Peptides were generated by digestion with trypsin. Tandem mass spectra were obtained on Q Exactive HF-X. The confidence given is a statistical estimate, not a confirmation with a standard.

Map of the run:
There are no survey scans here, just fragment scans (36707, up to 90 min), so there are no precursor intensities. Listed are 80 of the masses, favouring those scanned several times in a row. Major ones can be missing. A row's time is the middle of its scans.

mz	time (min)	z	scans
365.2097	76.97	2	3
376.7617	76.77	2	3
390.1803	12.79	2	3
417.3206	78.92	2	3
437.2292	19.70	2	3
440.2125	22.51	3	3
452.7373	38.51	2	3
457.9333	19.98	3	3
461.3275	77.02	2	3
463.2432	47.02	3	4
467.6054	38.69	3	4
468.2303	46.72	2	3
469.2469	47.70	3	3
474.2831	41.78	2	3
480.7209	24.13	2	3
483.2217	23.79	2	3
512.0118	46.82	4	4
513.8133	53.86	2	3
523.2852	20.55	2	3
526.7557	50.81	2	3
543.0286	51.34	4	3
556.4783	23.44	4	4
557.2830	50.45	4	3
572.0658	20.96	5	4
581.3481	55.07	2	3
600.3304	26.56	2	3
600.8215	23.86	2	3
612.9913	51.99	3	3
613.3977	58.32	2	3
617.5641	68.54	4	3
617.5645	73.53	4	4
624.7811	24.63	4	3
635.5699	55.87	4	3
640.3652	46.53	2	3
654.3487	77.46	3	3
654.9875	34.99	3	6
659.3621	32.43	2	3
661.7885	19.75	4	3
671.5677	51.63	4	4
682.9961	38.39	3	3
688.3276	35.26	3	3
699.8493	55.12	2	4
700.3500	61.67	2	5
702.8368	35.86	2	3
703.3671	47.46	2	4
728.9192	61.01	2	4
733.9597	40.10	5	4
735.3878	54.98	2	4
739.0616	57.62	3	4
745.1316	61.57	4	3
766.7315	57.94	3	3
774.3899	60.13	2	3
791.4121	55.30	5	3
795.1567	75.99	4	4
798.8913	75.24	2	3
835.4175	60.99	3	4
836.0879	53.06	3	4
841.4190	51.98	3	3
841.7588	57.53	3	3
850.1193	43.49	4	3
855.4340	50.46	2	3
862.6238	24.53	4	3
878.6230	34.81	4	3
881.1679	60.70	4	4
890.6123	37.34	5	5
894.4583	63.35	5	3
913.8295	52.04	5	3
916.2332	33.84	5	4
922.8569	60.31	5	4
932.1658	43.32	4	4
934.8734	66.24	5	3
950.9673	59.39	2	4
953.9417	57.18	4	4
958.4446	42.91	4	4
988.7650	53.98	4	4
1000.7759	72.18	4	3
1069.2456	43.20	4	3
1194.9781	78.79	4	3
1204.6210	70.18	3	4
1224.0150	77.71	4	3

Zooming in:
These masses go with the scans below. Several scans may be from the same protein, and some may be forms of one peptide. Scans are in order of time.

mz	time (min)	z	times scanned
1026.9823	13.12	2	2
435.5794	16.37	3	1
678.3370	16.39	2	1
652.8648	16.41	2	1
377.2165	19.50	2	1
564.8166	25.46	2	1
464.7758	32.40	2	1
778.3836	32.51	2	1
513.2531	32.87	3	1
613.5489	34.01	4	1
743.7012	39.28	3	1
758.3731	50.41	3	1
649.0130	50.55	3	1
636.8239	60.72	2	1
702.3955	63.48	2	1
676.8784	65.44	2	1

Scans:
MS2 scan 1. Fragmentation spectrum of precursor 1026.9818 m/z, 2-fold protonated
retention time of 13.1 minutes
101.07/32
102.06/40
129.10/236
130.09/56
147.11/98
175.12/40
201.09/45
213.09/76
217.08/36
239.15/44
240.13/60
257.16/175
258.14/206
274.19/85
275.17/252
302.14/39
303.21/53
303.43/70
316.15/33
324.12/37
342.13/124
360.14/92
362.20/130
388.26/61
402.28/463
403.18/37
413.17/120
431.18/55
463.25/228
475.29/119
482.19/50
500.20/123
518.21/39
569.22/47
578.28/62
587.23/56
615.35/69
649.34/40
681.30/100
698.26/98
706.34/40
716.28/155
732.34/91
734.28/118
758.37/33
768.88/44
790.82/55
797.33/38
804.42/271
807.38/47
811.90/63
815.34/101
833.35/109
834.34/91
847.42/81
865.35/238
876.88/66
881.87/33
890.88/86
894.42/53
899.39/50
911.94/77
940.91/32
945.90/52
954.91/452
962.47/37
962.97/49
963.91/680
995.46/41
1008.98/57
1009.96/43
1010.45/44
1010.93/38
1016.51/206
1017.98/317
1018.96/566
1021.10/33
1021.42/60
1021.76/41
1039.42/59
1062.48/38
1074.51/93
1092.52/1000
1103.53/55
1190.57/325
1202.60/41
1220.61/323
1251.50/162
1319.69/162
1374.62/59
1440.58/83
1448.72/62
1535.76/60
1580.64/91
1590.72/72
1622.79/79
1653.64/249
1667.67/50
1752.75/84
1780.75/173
Peptide: ETEASSEVKPTSTQDTSQK
ID confidence: high
Peaks accounted for: 101.07 imm Q, 102.06 a1+, 129.10 y1-H2O+, 130.09 y1-NH3+, 147.11 y1+, 201.09 int(EA), 213.09 b2-H2O+, 217.08 int(SE), 257.16 y2-H2O+, 258.14 y2-NH3+, 275.17 y2+, 302.14 int(TEA), 316.15 int(SEV), 342.13 b3-H2O+, 360.14 b3+, 362.20 y3+, 403.18 a4+, 413.17 b4-H2O+, 431.18 b4+, 463.25 y4+, 500.20 b5-H2O+, 518.21 b5+, 578.28 y5+, 587.23 b6-H2O+, 706.34 y6+, 716.28 b7-H2O+, 734.28 b7+, 807.38 y7+, 811.90 y15++, 815.34 b8-H2O+, 833.35 b8+, 847.42 y16++, 894.42 y8+, 911.94 y17++, 962.47 y18++, 962.97 y18++ 13C, 995.46 y9+, 1017.98 parent-H2O++, 1074.51 y10-H2O+, 1092.52 y10+, 1202.60 y11-H2O+, 1220.61 y11+, 1319.69 y12+, 1448.72 y13+, 1535.76 y14+, 1590.72 b15+, 1622.79 y15+

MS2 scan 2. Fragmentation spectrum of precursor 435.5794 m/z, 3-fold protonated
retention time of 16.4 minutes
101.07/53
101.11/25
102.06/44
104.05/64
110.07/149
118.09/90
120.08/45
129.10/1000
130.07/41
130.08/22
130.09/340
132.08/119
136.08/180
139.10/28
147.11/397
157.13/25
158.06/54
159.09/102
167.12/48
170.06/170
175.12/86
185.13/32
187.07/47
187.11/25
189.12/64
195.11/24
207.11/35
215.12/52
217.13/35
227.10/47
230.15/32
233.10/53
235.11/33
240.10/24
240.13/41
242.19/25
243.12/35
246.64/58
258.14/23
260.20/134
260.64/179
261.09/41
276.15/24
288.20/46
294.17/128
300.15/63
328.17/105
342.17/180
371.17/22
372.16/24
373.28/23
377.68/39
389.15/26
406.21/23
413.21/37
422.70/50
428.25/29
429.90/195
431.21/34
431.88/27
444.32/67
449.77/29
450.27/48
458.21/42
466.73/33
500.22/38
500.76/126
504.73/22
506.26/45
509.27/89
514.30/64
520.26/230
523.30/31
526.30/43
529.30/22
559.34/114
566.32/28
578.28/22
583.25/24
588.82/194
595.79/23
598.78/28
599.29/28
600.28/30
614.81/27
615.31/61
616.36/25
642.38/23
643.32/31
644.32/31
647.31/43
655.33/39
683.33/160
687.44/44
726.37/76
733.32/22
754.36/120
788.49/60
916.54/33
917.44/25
Peptide: KMEQTKDALLK
ID confidence: high
Peaks accounted for: 101.07 imm Q, 101.11 a1+, 102.06 imm E, 104.05 imm M, 129.10 y1-H2O+, 130.09 y1-NH3+, 147.11 y1+, 242.19 y2-H2O+, 243.12 b2-NH3+, 260.20 y2+, 300.15 int(DAL), 371.17 b3-H2O+, 372.16 b3-NH3+, 373.28 y3+, 389.15 int(MEQ), 422.70 b7-NH3++, 428.25 int(KDAL), 429.90 parent-NH3+++, 431.21 b7++, 444.32 y4+, 449.77 y8-H2O++, 450.27 y8-NH3++, 458.21 b8-NH3++, 466.73 b8++, 500.22 b4-NH3+, 514.30 y9-H2O++, 523.30 y9++, 559.34 y5+, 588.82 y10++, 600.28 b5-H2O+, 687.44 y6+, 788.49 y7+, 916.54 y8+

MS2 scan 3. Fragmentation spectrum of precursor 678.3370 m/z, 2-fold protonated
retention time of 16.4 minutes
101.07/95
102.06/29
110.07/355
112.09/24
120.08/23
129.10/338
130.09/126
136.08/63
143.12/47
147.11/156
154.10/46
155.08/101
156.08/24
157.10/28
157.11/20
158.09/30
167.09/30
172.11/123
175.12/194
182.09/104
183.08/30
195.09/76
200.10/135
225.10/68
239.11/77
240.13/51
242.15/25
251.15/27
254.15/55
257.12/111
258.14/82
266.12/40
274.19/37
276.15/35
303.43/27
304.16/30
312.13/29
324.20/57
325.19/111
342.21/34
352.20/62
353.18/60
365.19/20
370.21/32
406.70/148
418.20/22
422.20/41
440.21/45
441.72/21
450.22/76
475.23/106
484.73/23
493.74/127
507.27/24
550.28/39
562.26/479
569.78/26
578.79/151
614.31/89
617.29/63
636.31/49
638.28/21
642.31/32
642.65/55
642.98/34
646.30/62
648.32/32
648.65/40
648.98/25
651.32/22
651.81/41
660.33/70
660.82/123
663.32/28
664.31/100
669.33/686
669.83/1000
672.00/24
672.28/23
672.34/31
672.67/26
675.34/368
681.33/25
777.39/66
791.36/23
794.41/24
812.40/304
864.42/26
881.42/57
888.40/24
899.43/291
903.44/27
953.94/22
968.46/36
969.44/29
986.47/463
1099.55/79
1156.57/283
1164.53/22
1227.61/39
Peptide: QAGLSSHLSGNER
ID confidence: high
Peaks accounted for: 101.07 a1+, 102.06 imm E, 110.07 imm H, 112.09 imm R-NH3, 157.11 y1-H2O+, 158.09 y1-NH3+, 172.11 a2+, 175.12 y1+, 182.09 b2-H2O+, 183.08 b2-NH3+, 200.10 b2+, 225.10 int(SH), 239.11 b3-H2O+, 240.13 int(GLS-H2O), 242.15 int(AGL), 251.15 int(HL), 257.12 b3+, 258.14 int(GLS), 304.16 y2+, 312.13 int(SSH), 342.21 a4+, 352.20 b4-H2O+, 353.18 b4-NH3+, 370.21 b4+, 406.70 y7++, 418.20 y3+, 440.21 b5-NH3+, 450.22 y8++, 475.23 y4+, 484.73 y9-H2O++, 493.74 y9++, 550.28 y10++, 562.26 y5+, 569.78 y11-H2O++, 578.79 y11++, 614.31 y12++, 663.32 b7-H2O+, 664.31 b7-NH3+, 669.33 parent-H2O++, 669.83 parent-NH3++, 675.34 y6+, 681.33 b7+, 777.39 b8-NH3+, 794.41 b8+, 812.40 y7+, 864.42 b9-NH3+, 881.42 y8-H2O+, 899.43 y8+, 968.46 y9-H2O+, 969.44 y9-NH3+, 986.47 y9+, 1099.55 y10+, 1156.57 y11+, 1164.53 b12-NH3+, 1227.61 y12+

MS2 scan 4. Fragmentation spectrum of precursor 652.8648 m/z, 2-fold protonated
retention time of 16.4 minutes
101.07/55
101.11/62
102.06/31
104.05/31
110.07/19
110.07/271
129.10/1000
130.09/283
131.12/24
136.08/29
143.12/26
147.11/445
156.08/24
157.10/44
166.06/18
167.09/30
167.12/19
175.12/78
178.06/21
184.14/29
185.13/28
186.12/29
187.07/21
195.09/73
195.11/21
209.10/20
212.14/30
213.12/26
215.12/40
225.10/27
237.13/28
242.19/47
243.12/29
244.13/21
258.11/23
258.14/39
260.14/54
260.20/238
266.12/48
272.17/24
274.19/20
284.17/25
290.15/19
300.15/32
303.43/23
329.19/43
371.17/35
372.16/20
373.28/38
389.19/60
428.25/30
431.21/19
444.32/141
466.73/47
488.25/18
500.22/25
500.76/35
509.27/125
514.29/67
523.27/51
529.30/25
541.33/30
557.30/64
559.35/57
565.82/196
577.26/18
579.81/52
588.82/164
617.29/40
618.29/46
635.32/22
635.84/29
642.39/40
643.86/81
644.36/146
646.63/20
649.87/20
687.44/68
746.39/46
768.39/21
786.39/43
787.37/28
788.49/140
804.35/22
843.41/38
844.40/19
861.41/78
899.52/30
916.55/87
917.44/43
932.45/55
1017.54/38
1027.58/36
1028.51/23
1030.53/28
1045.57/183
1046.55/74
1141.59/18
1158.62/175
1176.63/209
Same neutral mass as scan 2, at another charge and at about the same time. Shared peaks include that scan's y2+, y3+, y4+, y5+, y6+, y7+, y8+ and y10++.
Peptide: KMEQTKDALLK
ID confidence: high
Peaks accounted for: 101.07 imm Q, 101.11 a1+, 102.06 imm E, 104.05 imm M, 129.10 y1-H2O+, 130.09 y1-NH3+, 147.11 y1+, 185.13 int(AL), 187.07 int(DA), 242.19 y2-H2O+, 243.12 b2-NH3+, 244.13 int(KD), 258.11 int(EQ), 260.14 b2+, 260.20 y2+, 300.15 int(DAL), 371.17 b3-H2O+, 372.16 b3-NH3+, 373.28 y3+, 389.19 b3+, 428.25 int(KDAL), 431.21 b7++, 444.32 y4+, 466.73 b8++, 500.22 b4-NH3+, 514.29 y9-H2O++, 523.27 b9++, 541.33 y5-H2O+, 559.35 y5+, 579.81 b10++, 588.82 y10++, 618.29 b5+, 643.86 parent-H2O++, 644.36 parent-NH3++, 687.44 y6+, 746.39 b6+, 788.49 y7+, 843.41 b7-H2O+, 861.41 b7+, 899.52 y8-NH3+, 916.55 y8+, 932.45 b8+, 1027.58 y9-H2O+, 1028.51 b9-NH3+, 1141.59 b10-NH3+, 1158.62 b10+, 1176.63 y10+

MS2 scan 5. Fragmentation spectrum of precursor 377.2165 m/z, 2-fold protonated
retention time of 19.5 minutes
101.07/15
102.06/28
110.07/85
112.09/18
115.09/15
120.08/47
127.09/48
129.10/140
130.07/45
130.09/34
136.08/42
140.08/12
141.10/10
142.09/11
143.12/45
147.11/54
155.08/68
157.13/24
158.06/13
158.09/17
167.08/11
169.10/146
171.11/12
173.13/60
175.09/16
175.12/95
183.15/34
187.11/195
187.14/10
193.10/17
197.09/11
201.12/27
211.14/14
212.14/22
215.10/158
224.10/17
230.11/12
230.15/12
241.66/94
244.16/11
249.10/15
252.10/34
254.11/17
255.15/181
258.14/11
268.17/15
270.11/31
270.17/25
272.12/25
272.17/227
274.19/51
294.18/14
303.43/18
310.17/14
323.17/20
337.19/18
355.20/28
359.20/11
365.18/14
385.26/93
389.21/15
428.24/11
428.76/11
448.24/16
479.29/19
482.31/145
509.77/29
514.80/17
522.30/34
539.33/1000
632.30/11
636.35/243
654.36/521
Peptide: VDGPLPR
ID confidence: high
Peaks accounted for: 112.09 imm R-NH3, 127.09 int(GP-CO), 155.08 int(GP), 158.09 y1-NH3+, 175.12 y1+, 183.15 int(PL-CO), 187.11 a2+, 197.09 b2-H2O+, 211.14 int(PL), 215.10 b2+, 241.66 y4++, 254.11 b3-H2O+, 255.15 y2-NH3+, 268.17 int(GPL), 270.11 int(DGP), 270.17 y5++, 272.12 b3+, 272.17 y2+, 385.26 y3+, 482.31 y4+, 522.30 y5-NH3+, 539.33 y5+, 636.35 y6-H2O+, 654.36 y6+

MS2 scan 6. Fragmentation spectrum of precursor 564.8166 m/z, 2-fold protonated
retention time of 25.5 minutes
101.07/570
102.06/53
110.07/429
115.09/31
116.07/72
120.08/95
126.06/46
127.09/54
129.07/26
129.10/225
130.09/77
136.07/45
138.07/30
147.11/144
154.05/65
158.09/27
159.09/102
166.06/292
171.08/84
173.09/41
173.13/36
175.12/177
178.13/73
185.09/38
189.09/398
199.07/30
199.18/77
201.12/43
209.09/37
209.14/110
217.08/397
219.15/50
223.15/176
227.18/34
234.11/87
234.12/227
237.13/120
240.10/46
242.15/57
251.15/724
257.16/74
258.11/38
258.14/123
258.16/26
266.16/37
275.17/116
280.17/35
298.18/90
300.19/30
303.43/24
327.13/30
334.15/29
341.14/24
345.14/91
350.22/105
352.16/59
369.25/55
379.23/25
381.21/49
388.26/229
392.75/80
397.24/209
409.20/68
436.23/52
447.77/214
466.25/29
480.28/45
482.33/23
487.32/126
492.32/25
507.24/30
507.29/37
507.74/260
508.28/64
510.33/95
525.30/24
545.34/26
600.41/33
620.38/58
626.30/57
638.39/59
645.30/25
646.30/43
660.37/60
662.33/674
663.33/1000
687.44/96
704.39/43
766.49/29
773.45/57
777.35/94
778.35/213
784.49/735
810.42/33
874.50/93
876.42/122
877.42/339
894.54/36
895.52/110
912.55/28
Peptide: SEQPSLVIQK
ID confidence: high
Peaks accounted for: 101.07 imm Q, 102.06 imm E, 129.10 y1-H2O+, 130.09 y1-NH3+, 147.11 y1+, 189.09 a2+, 199.07 b2-H2O+, 217.08 b2+, 257.16 y2-H2O+, 258.14 y2-NH3+, 275.17 y2+, 280.17 int(PSL-H2O), 298.18 int(PSL), 300.19 int(SLV), 327.13 b3-H2O+, 345.14 b3+, 388.26 y3+, 392.75 y7++, 397.24 int(PSLV), 447.77 y8-H2O++, 487.32 y4+, 510.33 int(PSLVI), 600.41 y5+, 638.39 int(PSLVIQ), 687.44 y6+, 766.49 y7-H2O+, 784.49 y7+, 894.54 y8-H2O+, 895.52 y8-NH3+, 912.55 y8+
Likely interfering peptide: LHVDPENFR (2+, m/z 563.79): 175.12 y1+, 251.15 b2+, 350.22 b3+, 436.23 y3+, 662.33 y5+, 777.35 y6+, 876.42 y7+

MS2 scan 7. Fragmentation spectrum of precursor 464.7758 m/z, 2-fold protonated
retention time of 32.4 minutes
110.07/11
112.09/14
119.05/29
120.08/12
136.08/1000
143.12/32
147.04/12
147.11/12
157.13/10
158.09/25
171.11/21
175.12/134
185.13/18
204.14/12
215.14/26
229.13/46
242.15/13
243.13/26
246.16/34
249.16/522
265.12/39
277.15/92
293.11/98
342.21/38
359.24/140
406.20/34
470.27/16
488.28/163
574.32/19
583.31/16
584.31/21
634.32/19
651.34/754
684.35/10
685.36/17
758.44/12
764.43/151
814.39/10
Peptide: GLALLQEGK
ID confidence: fairly high
Peaks accounted for: 143.12 a2+, 147.11 y1+, 171.11 b2+, 204.14 y2+, 242.15 b3+, 574.32 y5+, 758.44 y7+, 764.43 b8-H2O+

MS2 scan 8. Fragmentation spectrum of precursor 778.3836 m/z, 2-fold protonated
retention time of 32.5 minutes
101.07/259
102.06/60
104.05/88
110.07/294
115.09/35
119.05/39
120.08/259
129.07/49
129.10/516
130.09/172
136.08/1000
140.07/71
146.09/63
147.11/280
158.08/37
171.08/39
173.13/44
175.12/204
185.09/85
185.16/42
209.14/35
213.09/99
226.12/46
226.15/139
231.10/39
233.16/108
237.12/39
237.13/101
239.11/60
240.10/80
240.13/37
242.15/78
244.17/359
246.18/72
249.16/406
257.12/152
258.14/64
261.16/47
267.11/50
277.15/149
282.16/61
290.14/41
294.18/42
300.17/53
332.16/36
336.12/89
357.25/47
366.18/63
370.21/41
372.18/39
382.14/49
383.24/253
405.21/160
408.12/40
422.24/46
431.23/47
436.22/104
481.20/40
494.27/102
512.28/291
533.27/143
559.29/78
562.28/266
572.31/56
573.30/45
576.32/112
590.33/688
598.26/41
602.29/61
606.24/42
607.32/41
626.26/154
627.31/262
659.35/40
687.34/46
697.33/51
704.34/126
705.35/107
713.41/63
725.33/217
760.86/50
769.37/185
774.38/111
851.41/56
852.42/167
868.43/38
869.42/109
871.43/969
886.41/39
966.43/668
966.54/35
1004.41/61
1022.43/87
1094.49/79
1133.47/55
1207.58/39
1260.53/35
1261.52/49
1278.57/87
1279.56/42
Peptide: FLGDRDFN[Deamidated]QLSSR
ID confidence: high
Peaks accounted for: 101.07 imm Q, 120.08 imm F, 175.12 y1+, 233.16 a2+, 261.16 b2+, 332.16 y3-NH3+, 562.28 y9++, 572.31 y5-H2O+, 573.30 y5-NH3+, 590.33 y5+, 687.34 y6-H2O+, 704.34 b6+, 705.35 y6+, 769.37 parent-H2O++, 851.41 b7+, 852.42 y7+, 966.43 b8+, 1094.49 b9+, 1207.58 b10+, 1278.57 y11-NH3+

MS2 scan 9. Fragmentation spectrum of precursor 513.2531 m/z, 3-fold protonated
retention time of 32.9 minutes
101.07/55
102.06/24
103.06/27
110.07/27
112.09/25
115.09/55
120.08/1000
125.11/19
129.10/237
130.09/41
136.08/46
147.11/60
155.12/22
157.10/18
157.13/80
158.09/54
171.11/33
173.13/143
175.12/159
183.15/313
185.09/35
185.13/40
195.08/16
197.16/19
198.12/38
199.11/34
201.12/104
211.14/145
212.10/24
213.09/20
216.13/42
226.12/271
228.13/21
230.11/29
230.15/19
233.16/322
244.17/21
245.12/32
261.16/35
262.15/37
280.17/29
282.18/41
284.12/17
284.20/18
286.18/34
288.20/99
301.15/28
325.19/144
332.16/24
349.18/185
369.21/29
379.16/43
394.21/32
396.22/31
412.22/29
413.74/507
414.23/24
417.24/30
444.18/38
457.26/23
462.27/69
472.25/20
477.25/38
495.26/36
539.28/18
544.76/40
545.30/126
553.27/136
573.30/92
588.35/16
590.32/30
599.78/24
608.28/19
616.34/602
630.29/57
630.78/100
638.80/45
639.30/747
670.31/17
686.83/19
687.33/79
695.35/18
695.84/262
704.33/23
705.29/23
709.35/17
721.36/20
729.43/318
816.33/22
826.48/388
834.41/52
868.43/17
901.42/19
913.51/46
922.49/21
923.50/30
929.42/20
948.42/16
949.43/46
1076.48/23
Compared with scan 8, this peptide measures about 18.02 Da lighter. Shared peaks include scan 8's b2+, b6+, y1+ and y5+. Shifted by that mass, divided by the ion's charge: scan 8's b8+ to 948.42, b9+ to 1076.48, y7+ to 834.41, y9++ to 553.27.
Peptide: FLGDRDFN[Ammonia-loss]QLSSR
ID confidence: medium
Peaks accounted for: 101.07 imm Q, 112.09 imm R-NH3, 120.08 imm F, 158.09 y1-NH3+, 171.11 int(LG), 173.13 int(LS-CO), 175.12 y1+, 201.12 int(LS), 233.16 a2+, 245.12 y2-NH3+, 261.16 b2+, 262.15 y2+, 332.16 y3-NH3+, 349.18 y3+, 444.18 int(GDRD), 462.27 y4+, 544.76 y9-NH3++, 553.27 y9++, 573.30 y5-NH3+, 590.32 y5+, 630.29 b11-NH3++, 630.78 y11-NH3++, 638.80 b11++, 639.30 y11++, 670.31 y6-NH3+, 686.83 y12-H2O++, 695.84 y12++, 704.33 b6+, 834.41 y7+, 948.42 b8+, 949.43 y8+, 1076.48 b9+

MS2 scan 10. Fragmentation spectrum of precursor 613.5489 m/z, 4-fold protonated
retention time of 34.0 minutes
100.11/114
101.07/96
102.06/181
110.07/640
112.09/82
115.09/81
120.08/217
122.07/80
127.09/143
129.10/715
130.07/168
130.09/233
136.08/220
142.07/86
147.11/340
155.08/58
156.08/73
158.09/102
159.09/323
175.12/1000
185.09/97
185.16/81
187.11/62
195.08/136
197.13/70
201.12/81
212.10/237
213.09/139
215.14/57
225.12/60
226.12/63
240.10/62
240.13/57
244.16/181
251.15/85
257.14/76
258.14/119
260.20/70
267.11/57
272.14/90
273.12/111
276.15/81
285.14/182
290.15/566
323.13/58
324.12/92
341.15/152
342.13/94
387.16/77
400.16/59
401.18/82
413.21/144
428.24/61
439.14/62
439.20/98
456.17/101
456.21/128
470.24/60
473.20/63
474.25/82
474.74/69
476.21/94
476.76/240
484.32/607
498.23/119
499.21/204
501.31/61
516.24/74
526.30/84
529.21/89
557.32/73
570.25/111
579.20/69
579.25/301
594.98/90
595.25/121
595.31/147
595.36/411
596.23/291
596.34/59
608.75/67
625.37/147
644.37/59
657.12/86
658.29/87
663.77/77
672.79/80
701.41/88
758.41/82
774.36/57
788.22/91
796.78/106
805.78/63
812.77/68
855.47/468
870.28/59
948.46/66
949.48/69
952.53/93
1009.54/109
Peptide: HFEDGKDVNDWVGPPNNNGVIK
ID confidence: fairly high
Peaks accounted for: 102.06 imm E, 110.07 imm H, 120.08 imm F, 129.10 y1-H2O+, 130.09 y1-NH3+, 147.11 y1+, 159.09 imm W, 257.14 a2+, 260.20 y2+, 285.14 b2+, 400.16 int(NNNG), 428.24 y8++, 476.76 y9++, 529.21 b4+, 579.25 b10++, 644.37 y6+, 663.77 b11-NH3++, 758.41 y7+, 855.47 y8+, 952.53 y9+, 1009.54 y10+

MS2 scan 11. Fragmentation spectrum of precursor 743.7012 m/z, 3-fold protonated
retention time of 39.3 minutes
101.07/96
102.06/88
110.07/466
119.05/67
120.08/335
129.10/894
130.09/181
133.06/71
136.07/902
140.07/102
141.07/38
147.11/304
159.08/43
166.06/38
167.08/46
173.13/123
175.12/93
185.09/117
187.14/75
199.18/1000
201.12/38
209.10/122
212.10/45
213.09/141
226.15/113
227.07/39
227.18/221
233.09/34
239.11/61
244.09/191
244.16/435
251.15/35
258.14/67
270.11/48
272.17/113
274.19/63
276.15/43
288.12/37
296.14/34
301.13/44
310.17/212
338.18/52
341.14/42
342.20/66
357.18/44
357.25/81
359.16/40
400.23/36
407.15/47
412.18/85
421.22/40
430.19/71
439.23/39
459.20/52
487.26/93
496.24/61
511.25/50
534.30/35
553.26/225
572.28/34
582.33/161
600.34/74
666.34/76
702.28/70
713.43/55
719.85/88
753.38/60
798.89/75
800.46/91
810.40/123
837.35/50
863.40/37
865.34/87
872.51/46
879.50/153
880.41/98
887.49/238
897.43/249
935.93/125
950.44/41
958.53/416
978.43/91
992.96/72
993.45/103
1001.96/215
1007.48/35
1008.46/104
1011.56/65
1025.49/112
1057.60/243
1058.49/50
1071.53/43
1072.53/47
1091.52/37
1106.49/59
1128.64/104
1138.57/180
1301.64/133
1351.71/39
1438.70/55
Peptide: LIDQYGTHYLQSGSLGGEYK
ID confidence: high
Peaks accounted for: 101.07 imm Q, 102.06 imm E, 110.07 imm H, 129.10 y1-H2O+, 130.09 y1-NH3+, 136.07 imm Y, 141.07 int(GT-H2O), 147.11 y1+, 159.08 int(GT), 173.13 int(SL-CO), 199.18 a2+, 201.12 int(SL), 227.18 b2+, 239.11 int(TH), 244.09 int(DQ), 258.14 int(GSL), 296.14 int(GTH), 301.13 int(HY), 310.17 y2+, 342.20 b3+, 357.18 int(IDQ), 407.15 int(DQY), 459.20 int(YGTH), 496.24 y4+, 553.26 y5+, 666.34 y6+, 719.85 y13++, 753.38 y7+, 798.89 y15++, 810.40 y8+, 880.41 y16++, 897.43 y9+, 935.93 y17-NH3++, 992.96 y18-H2O++, 993.45 y18-NH3++, 1001.96 y18++, 1007.48 y10-H2O+, 1008.46 y10-NH3+, 1025.49 y10+, 1058.49 y19++, 1091.52 b9+, 1138.57 y11+, 1301.64 y12+, 1438.70 y13+

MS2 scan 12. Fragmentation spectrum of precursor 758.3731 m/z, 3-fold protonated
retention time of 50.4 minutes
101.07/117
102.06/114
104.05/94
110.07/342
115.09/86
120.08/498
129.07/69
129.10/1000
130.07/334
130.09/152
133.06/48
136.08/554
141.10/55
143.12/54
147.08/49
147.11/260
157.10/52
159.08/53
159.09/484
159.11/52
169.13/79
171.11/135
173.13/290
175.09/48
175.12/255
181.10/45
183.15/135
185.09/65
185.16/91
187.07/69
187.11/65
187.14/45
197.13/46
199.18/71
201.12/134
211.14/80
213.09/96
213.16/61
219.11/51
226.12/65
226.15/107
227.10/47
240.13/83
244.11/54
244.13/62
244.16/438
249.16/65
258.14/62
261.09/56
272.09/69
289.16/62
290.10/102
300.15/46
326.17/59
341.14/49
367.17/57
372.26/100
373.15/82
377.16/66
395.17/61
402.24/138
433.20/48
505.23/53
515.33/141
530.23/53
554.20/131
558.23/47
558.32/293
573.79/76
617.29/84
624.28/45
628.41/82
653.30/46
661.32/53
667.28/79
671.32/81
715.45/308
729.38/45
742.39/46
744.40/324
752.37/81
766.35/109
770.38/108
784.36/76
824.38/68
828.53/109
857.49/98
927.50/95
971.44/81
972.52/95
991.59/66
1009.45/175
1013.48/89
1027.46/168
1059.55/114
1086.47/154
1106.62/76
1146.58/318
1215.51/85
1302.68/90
Peptide: TVTVNTEQKVSDFYDIEER
ID confidence: fairly high
Peaks accounted for: 101.07 imm Q, 102.06 imm E, 120.08 imm F, 136.08 imm Y, 173.13 a2+, 175.12 y1+, 201.12 b2+, 433.20 y3+, 661.32 y5+, 752.37 parent-H2O+++, 824.38 y6+, 971.44 y7+, 1086.47 y8+

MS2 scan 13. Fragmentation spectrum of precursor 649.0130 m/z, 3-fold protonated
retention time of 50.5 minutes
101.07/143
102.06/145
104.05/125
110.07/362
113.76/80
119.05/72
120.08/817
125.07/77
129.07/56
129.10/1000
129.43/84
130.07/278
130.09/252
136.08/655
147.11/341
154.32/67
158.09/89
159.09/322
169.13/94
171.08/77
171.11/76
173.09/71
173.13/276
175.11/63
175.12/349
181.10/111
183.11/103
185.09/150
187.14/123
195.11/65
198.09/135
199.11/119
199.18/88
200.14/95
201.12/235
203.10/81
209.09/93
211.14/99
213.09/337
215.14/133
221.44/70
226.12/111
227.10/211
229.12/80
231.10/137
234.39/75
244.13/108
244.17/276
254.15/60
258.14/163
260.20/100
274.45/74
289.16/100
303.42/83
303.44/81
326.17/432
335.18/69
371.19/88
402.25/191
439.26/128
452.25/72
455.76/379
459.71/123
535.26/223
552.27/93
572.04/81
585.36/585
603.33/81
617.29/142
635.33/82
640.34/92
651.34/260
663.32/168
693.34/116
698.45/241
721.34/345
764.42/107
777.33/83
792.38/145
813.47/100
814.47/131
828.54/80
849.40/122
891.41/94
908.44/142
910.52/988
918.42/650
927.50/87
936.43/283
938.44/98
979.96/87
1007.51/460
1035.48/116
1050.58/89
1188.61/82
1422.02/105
Peptide: RYSQWAGSVPDLPEVIK
ID confidence: high
Peaks accounted for: 101.07 imm Q, 102.06 imm E, 129.10 y1-H2O+, 130.09 y1-NH3+, 136.08 imm Y, 147.11 y1+, 159.09 imm W, 226.12 int(GSV-H2O), 244.13 int(GSV), 260.20 y2+, 326.17 int(PDL), 439.26 int(LPEV), 455.76 y8++, 459.71 b8-H2O++, 535.26 b4+, 552.27 int(PDLPE), 585.36 y5+, 651.34 int(PDLPEV), 693.34 a5+, 698.45 y6+, 721.34 b5+, 792.38 b6+, 813.47 y7+, 849.40 b7+, 908.44 a8+, 910.52 y8+, 918.42 b8-H2O+, 936.43 b8+

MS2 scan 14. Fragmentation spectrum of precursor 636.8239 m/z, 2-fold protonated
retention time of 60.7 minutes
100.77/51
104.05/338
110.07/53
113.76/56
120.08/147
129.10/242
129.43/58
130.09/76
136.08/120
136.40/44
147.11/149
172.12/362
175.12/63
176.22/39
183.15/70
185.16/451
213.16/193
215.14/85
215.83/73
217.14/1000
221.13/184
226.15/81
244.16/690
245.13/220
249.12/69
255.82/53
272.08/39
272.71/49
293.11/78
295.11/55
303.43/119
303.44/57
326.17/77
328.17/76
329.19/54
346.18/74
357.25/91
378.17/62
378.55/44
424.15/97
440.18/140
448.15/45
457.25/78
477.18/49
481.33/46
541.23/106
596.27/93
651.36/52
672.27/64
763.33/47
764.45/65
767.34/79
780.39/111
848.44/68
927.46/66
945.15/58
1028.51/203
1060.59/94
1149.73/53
Peptide: MLTFEYMIPK
ID confidence: high
Peaks accounted for: 104.05 imm M, 120.08 imm F, 129.10 y1-H2O+, 130.09 y1-NH3+, 136.08 imm Y, 147.11 y1+, 215.14 int(LT), 217.14 a2+, 221.13 int(TF-CO), 226.15 y2-H2O+, 244.16 y2+, 245.13 b2+, 249.12 int(TF), 293.11 int(EY), 295.11 int(YM), 328.17 b3-H2O+, 346.18 b3+, 357.25 y3+, 378.17 int(TFE), 424.15 int(EYM), 440.18 int(FEY), 541.23 int(TFEY), 651.36 y5+, 767.34 b6-H2O+, 780.39 y6+, 927.46 y7+, 1028.51 y8+

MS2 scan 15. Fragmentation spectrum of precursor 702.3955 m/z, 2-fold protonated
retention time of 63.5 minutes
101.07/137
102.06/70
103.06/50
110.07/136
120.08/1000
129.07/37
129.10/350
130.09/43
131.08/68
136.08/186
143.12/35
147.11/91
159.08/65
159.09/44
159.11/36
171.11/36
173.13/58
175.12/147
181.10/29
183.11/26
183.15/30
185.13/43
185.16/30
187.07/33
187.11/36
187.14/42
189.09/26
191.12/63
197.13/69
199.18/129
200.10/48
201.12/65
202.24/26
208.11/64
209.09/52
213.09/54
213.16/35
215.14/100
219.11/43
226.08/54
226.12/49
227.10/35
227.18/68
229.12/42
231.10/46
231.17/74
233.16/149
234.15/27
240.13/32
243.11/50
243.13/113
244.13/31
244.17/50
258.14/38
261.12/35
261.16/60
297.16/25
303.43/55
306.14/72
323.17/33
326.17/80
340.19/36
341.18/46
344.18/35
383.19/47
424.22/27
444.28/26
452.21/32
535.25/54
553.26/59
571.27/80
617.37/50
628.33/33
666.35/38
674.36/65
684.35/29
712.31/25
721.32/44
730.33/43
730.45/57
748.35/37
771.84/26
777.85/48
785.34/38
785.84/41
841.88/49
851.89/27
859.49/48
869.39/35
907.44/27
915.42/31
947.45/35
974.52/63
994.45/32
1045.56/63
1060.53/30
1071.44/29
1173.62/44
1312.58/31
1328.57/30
Peptide: LLDKFIEDAQVL
ID confidence: medium
Peaks accounted for: 101.07 imm Q, 102.06 imm E, 120.08 imm F, 199.18 a2+, 213.16 y2-H2O+, 227.18 b2+, 231.17 y2+, 617.37 b5+, 628.33 b11-NH3++, 730.45 b6+, 859.49 b7+, 974.52 b8+, 1045.56 b9+, 1173.62 b10+

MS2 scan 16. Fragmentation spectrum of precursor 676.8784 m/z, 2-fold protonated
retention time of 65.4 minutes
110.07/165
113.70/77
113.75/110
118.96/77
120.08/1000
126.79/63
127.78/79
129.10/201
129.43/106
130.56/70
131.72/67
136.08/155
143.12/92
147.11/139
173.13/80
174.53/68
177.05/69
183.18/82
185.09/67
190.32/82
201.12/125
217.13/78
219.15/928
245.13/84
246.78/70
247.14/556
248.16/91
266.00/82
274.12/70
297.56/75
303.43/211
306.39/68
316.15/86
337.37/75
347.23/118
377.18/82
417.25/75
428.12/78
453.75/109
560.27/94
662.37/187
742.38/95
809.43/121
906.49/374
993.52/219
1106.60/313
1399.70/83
Peptide: FVLSPFSLDLSK
ID confidence: high
Peaks accounted for: 120.08 imm F, 129.10 y1-H2O+, 147.11 y1+, 173.13 int(LS-CO), 185.09 int(SP), 201.12 int(LS), 217.13 int(PF-CO), 219.15 a2+, 245.13 int(PF), 247.14 b2+, 316.15 int(SLD), 347.23 y3+, 453.75 y8++, 560.27 int(PFSLD), 662.37 y6+, 809.43 y7+, 906.49 y8+, 993.52 y9+, 1106.60 y10+

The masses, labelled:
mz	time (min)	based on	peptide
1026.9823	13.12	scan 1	ETEASSEVKPTSTQDTSQK
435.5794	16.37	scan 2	KMEQTKDALLK
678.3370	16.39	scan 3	QAGLSSHLSGNER
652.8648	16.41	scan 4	KMEQTKDALLK
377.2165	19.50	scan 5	VDGPLPR
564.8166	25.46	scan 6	SEQPSLVIQK
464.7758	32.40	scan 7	GLALLQEGK
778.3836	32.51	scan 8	FLGDRDFN[Deamidated]QLSSR
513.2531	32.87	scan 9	FLGDRDFN[Ammonia-loss]QLSSR (uncertain)
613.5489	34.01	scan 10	HFEDGKDVNDWVGPPNNNGVIK
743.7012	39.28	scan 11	LIDQYGTHYLQSGSLGGEYK
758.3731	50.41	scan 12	TVTVNTEQKVSDFYDIEER
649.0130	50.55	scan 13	RYSQWAGSVPDLPEVIK
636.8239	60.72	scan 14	MLTFEYMIPK
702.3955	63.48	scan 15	LLDKFIEDAQVL (uncertain)
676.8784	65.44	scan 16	FVLSPFSLDLSK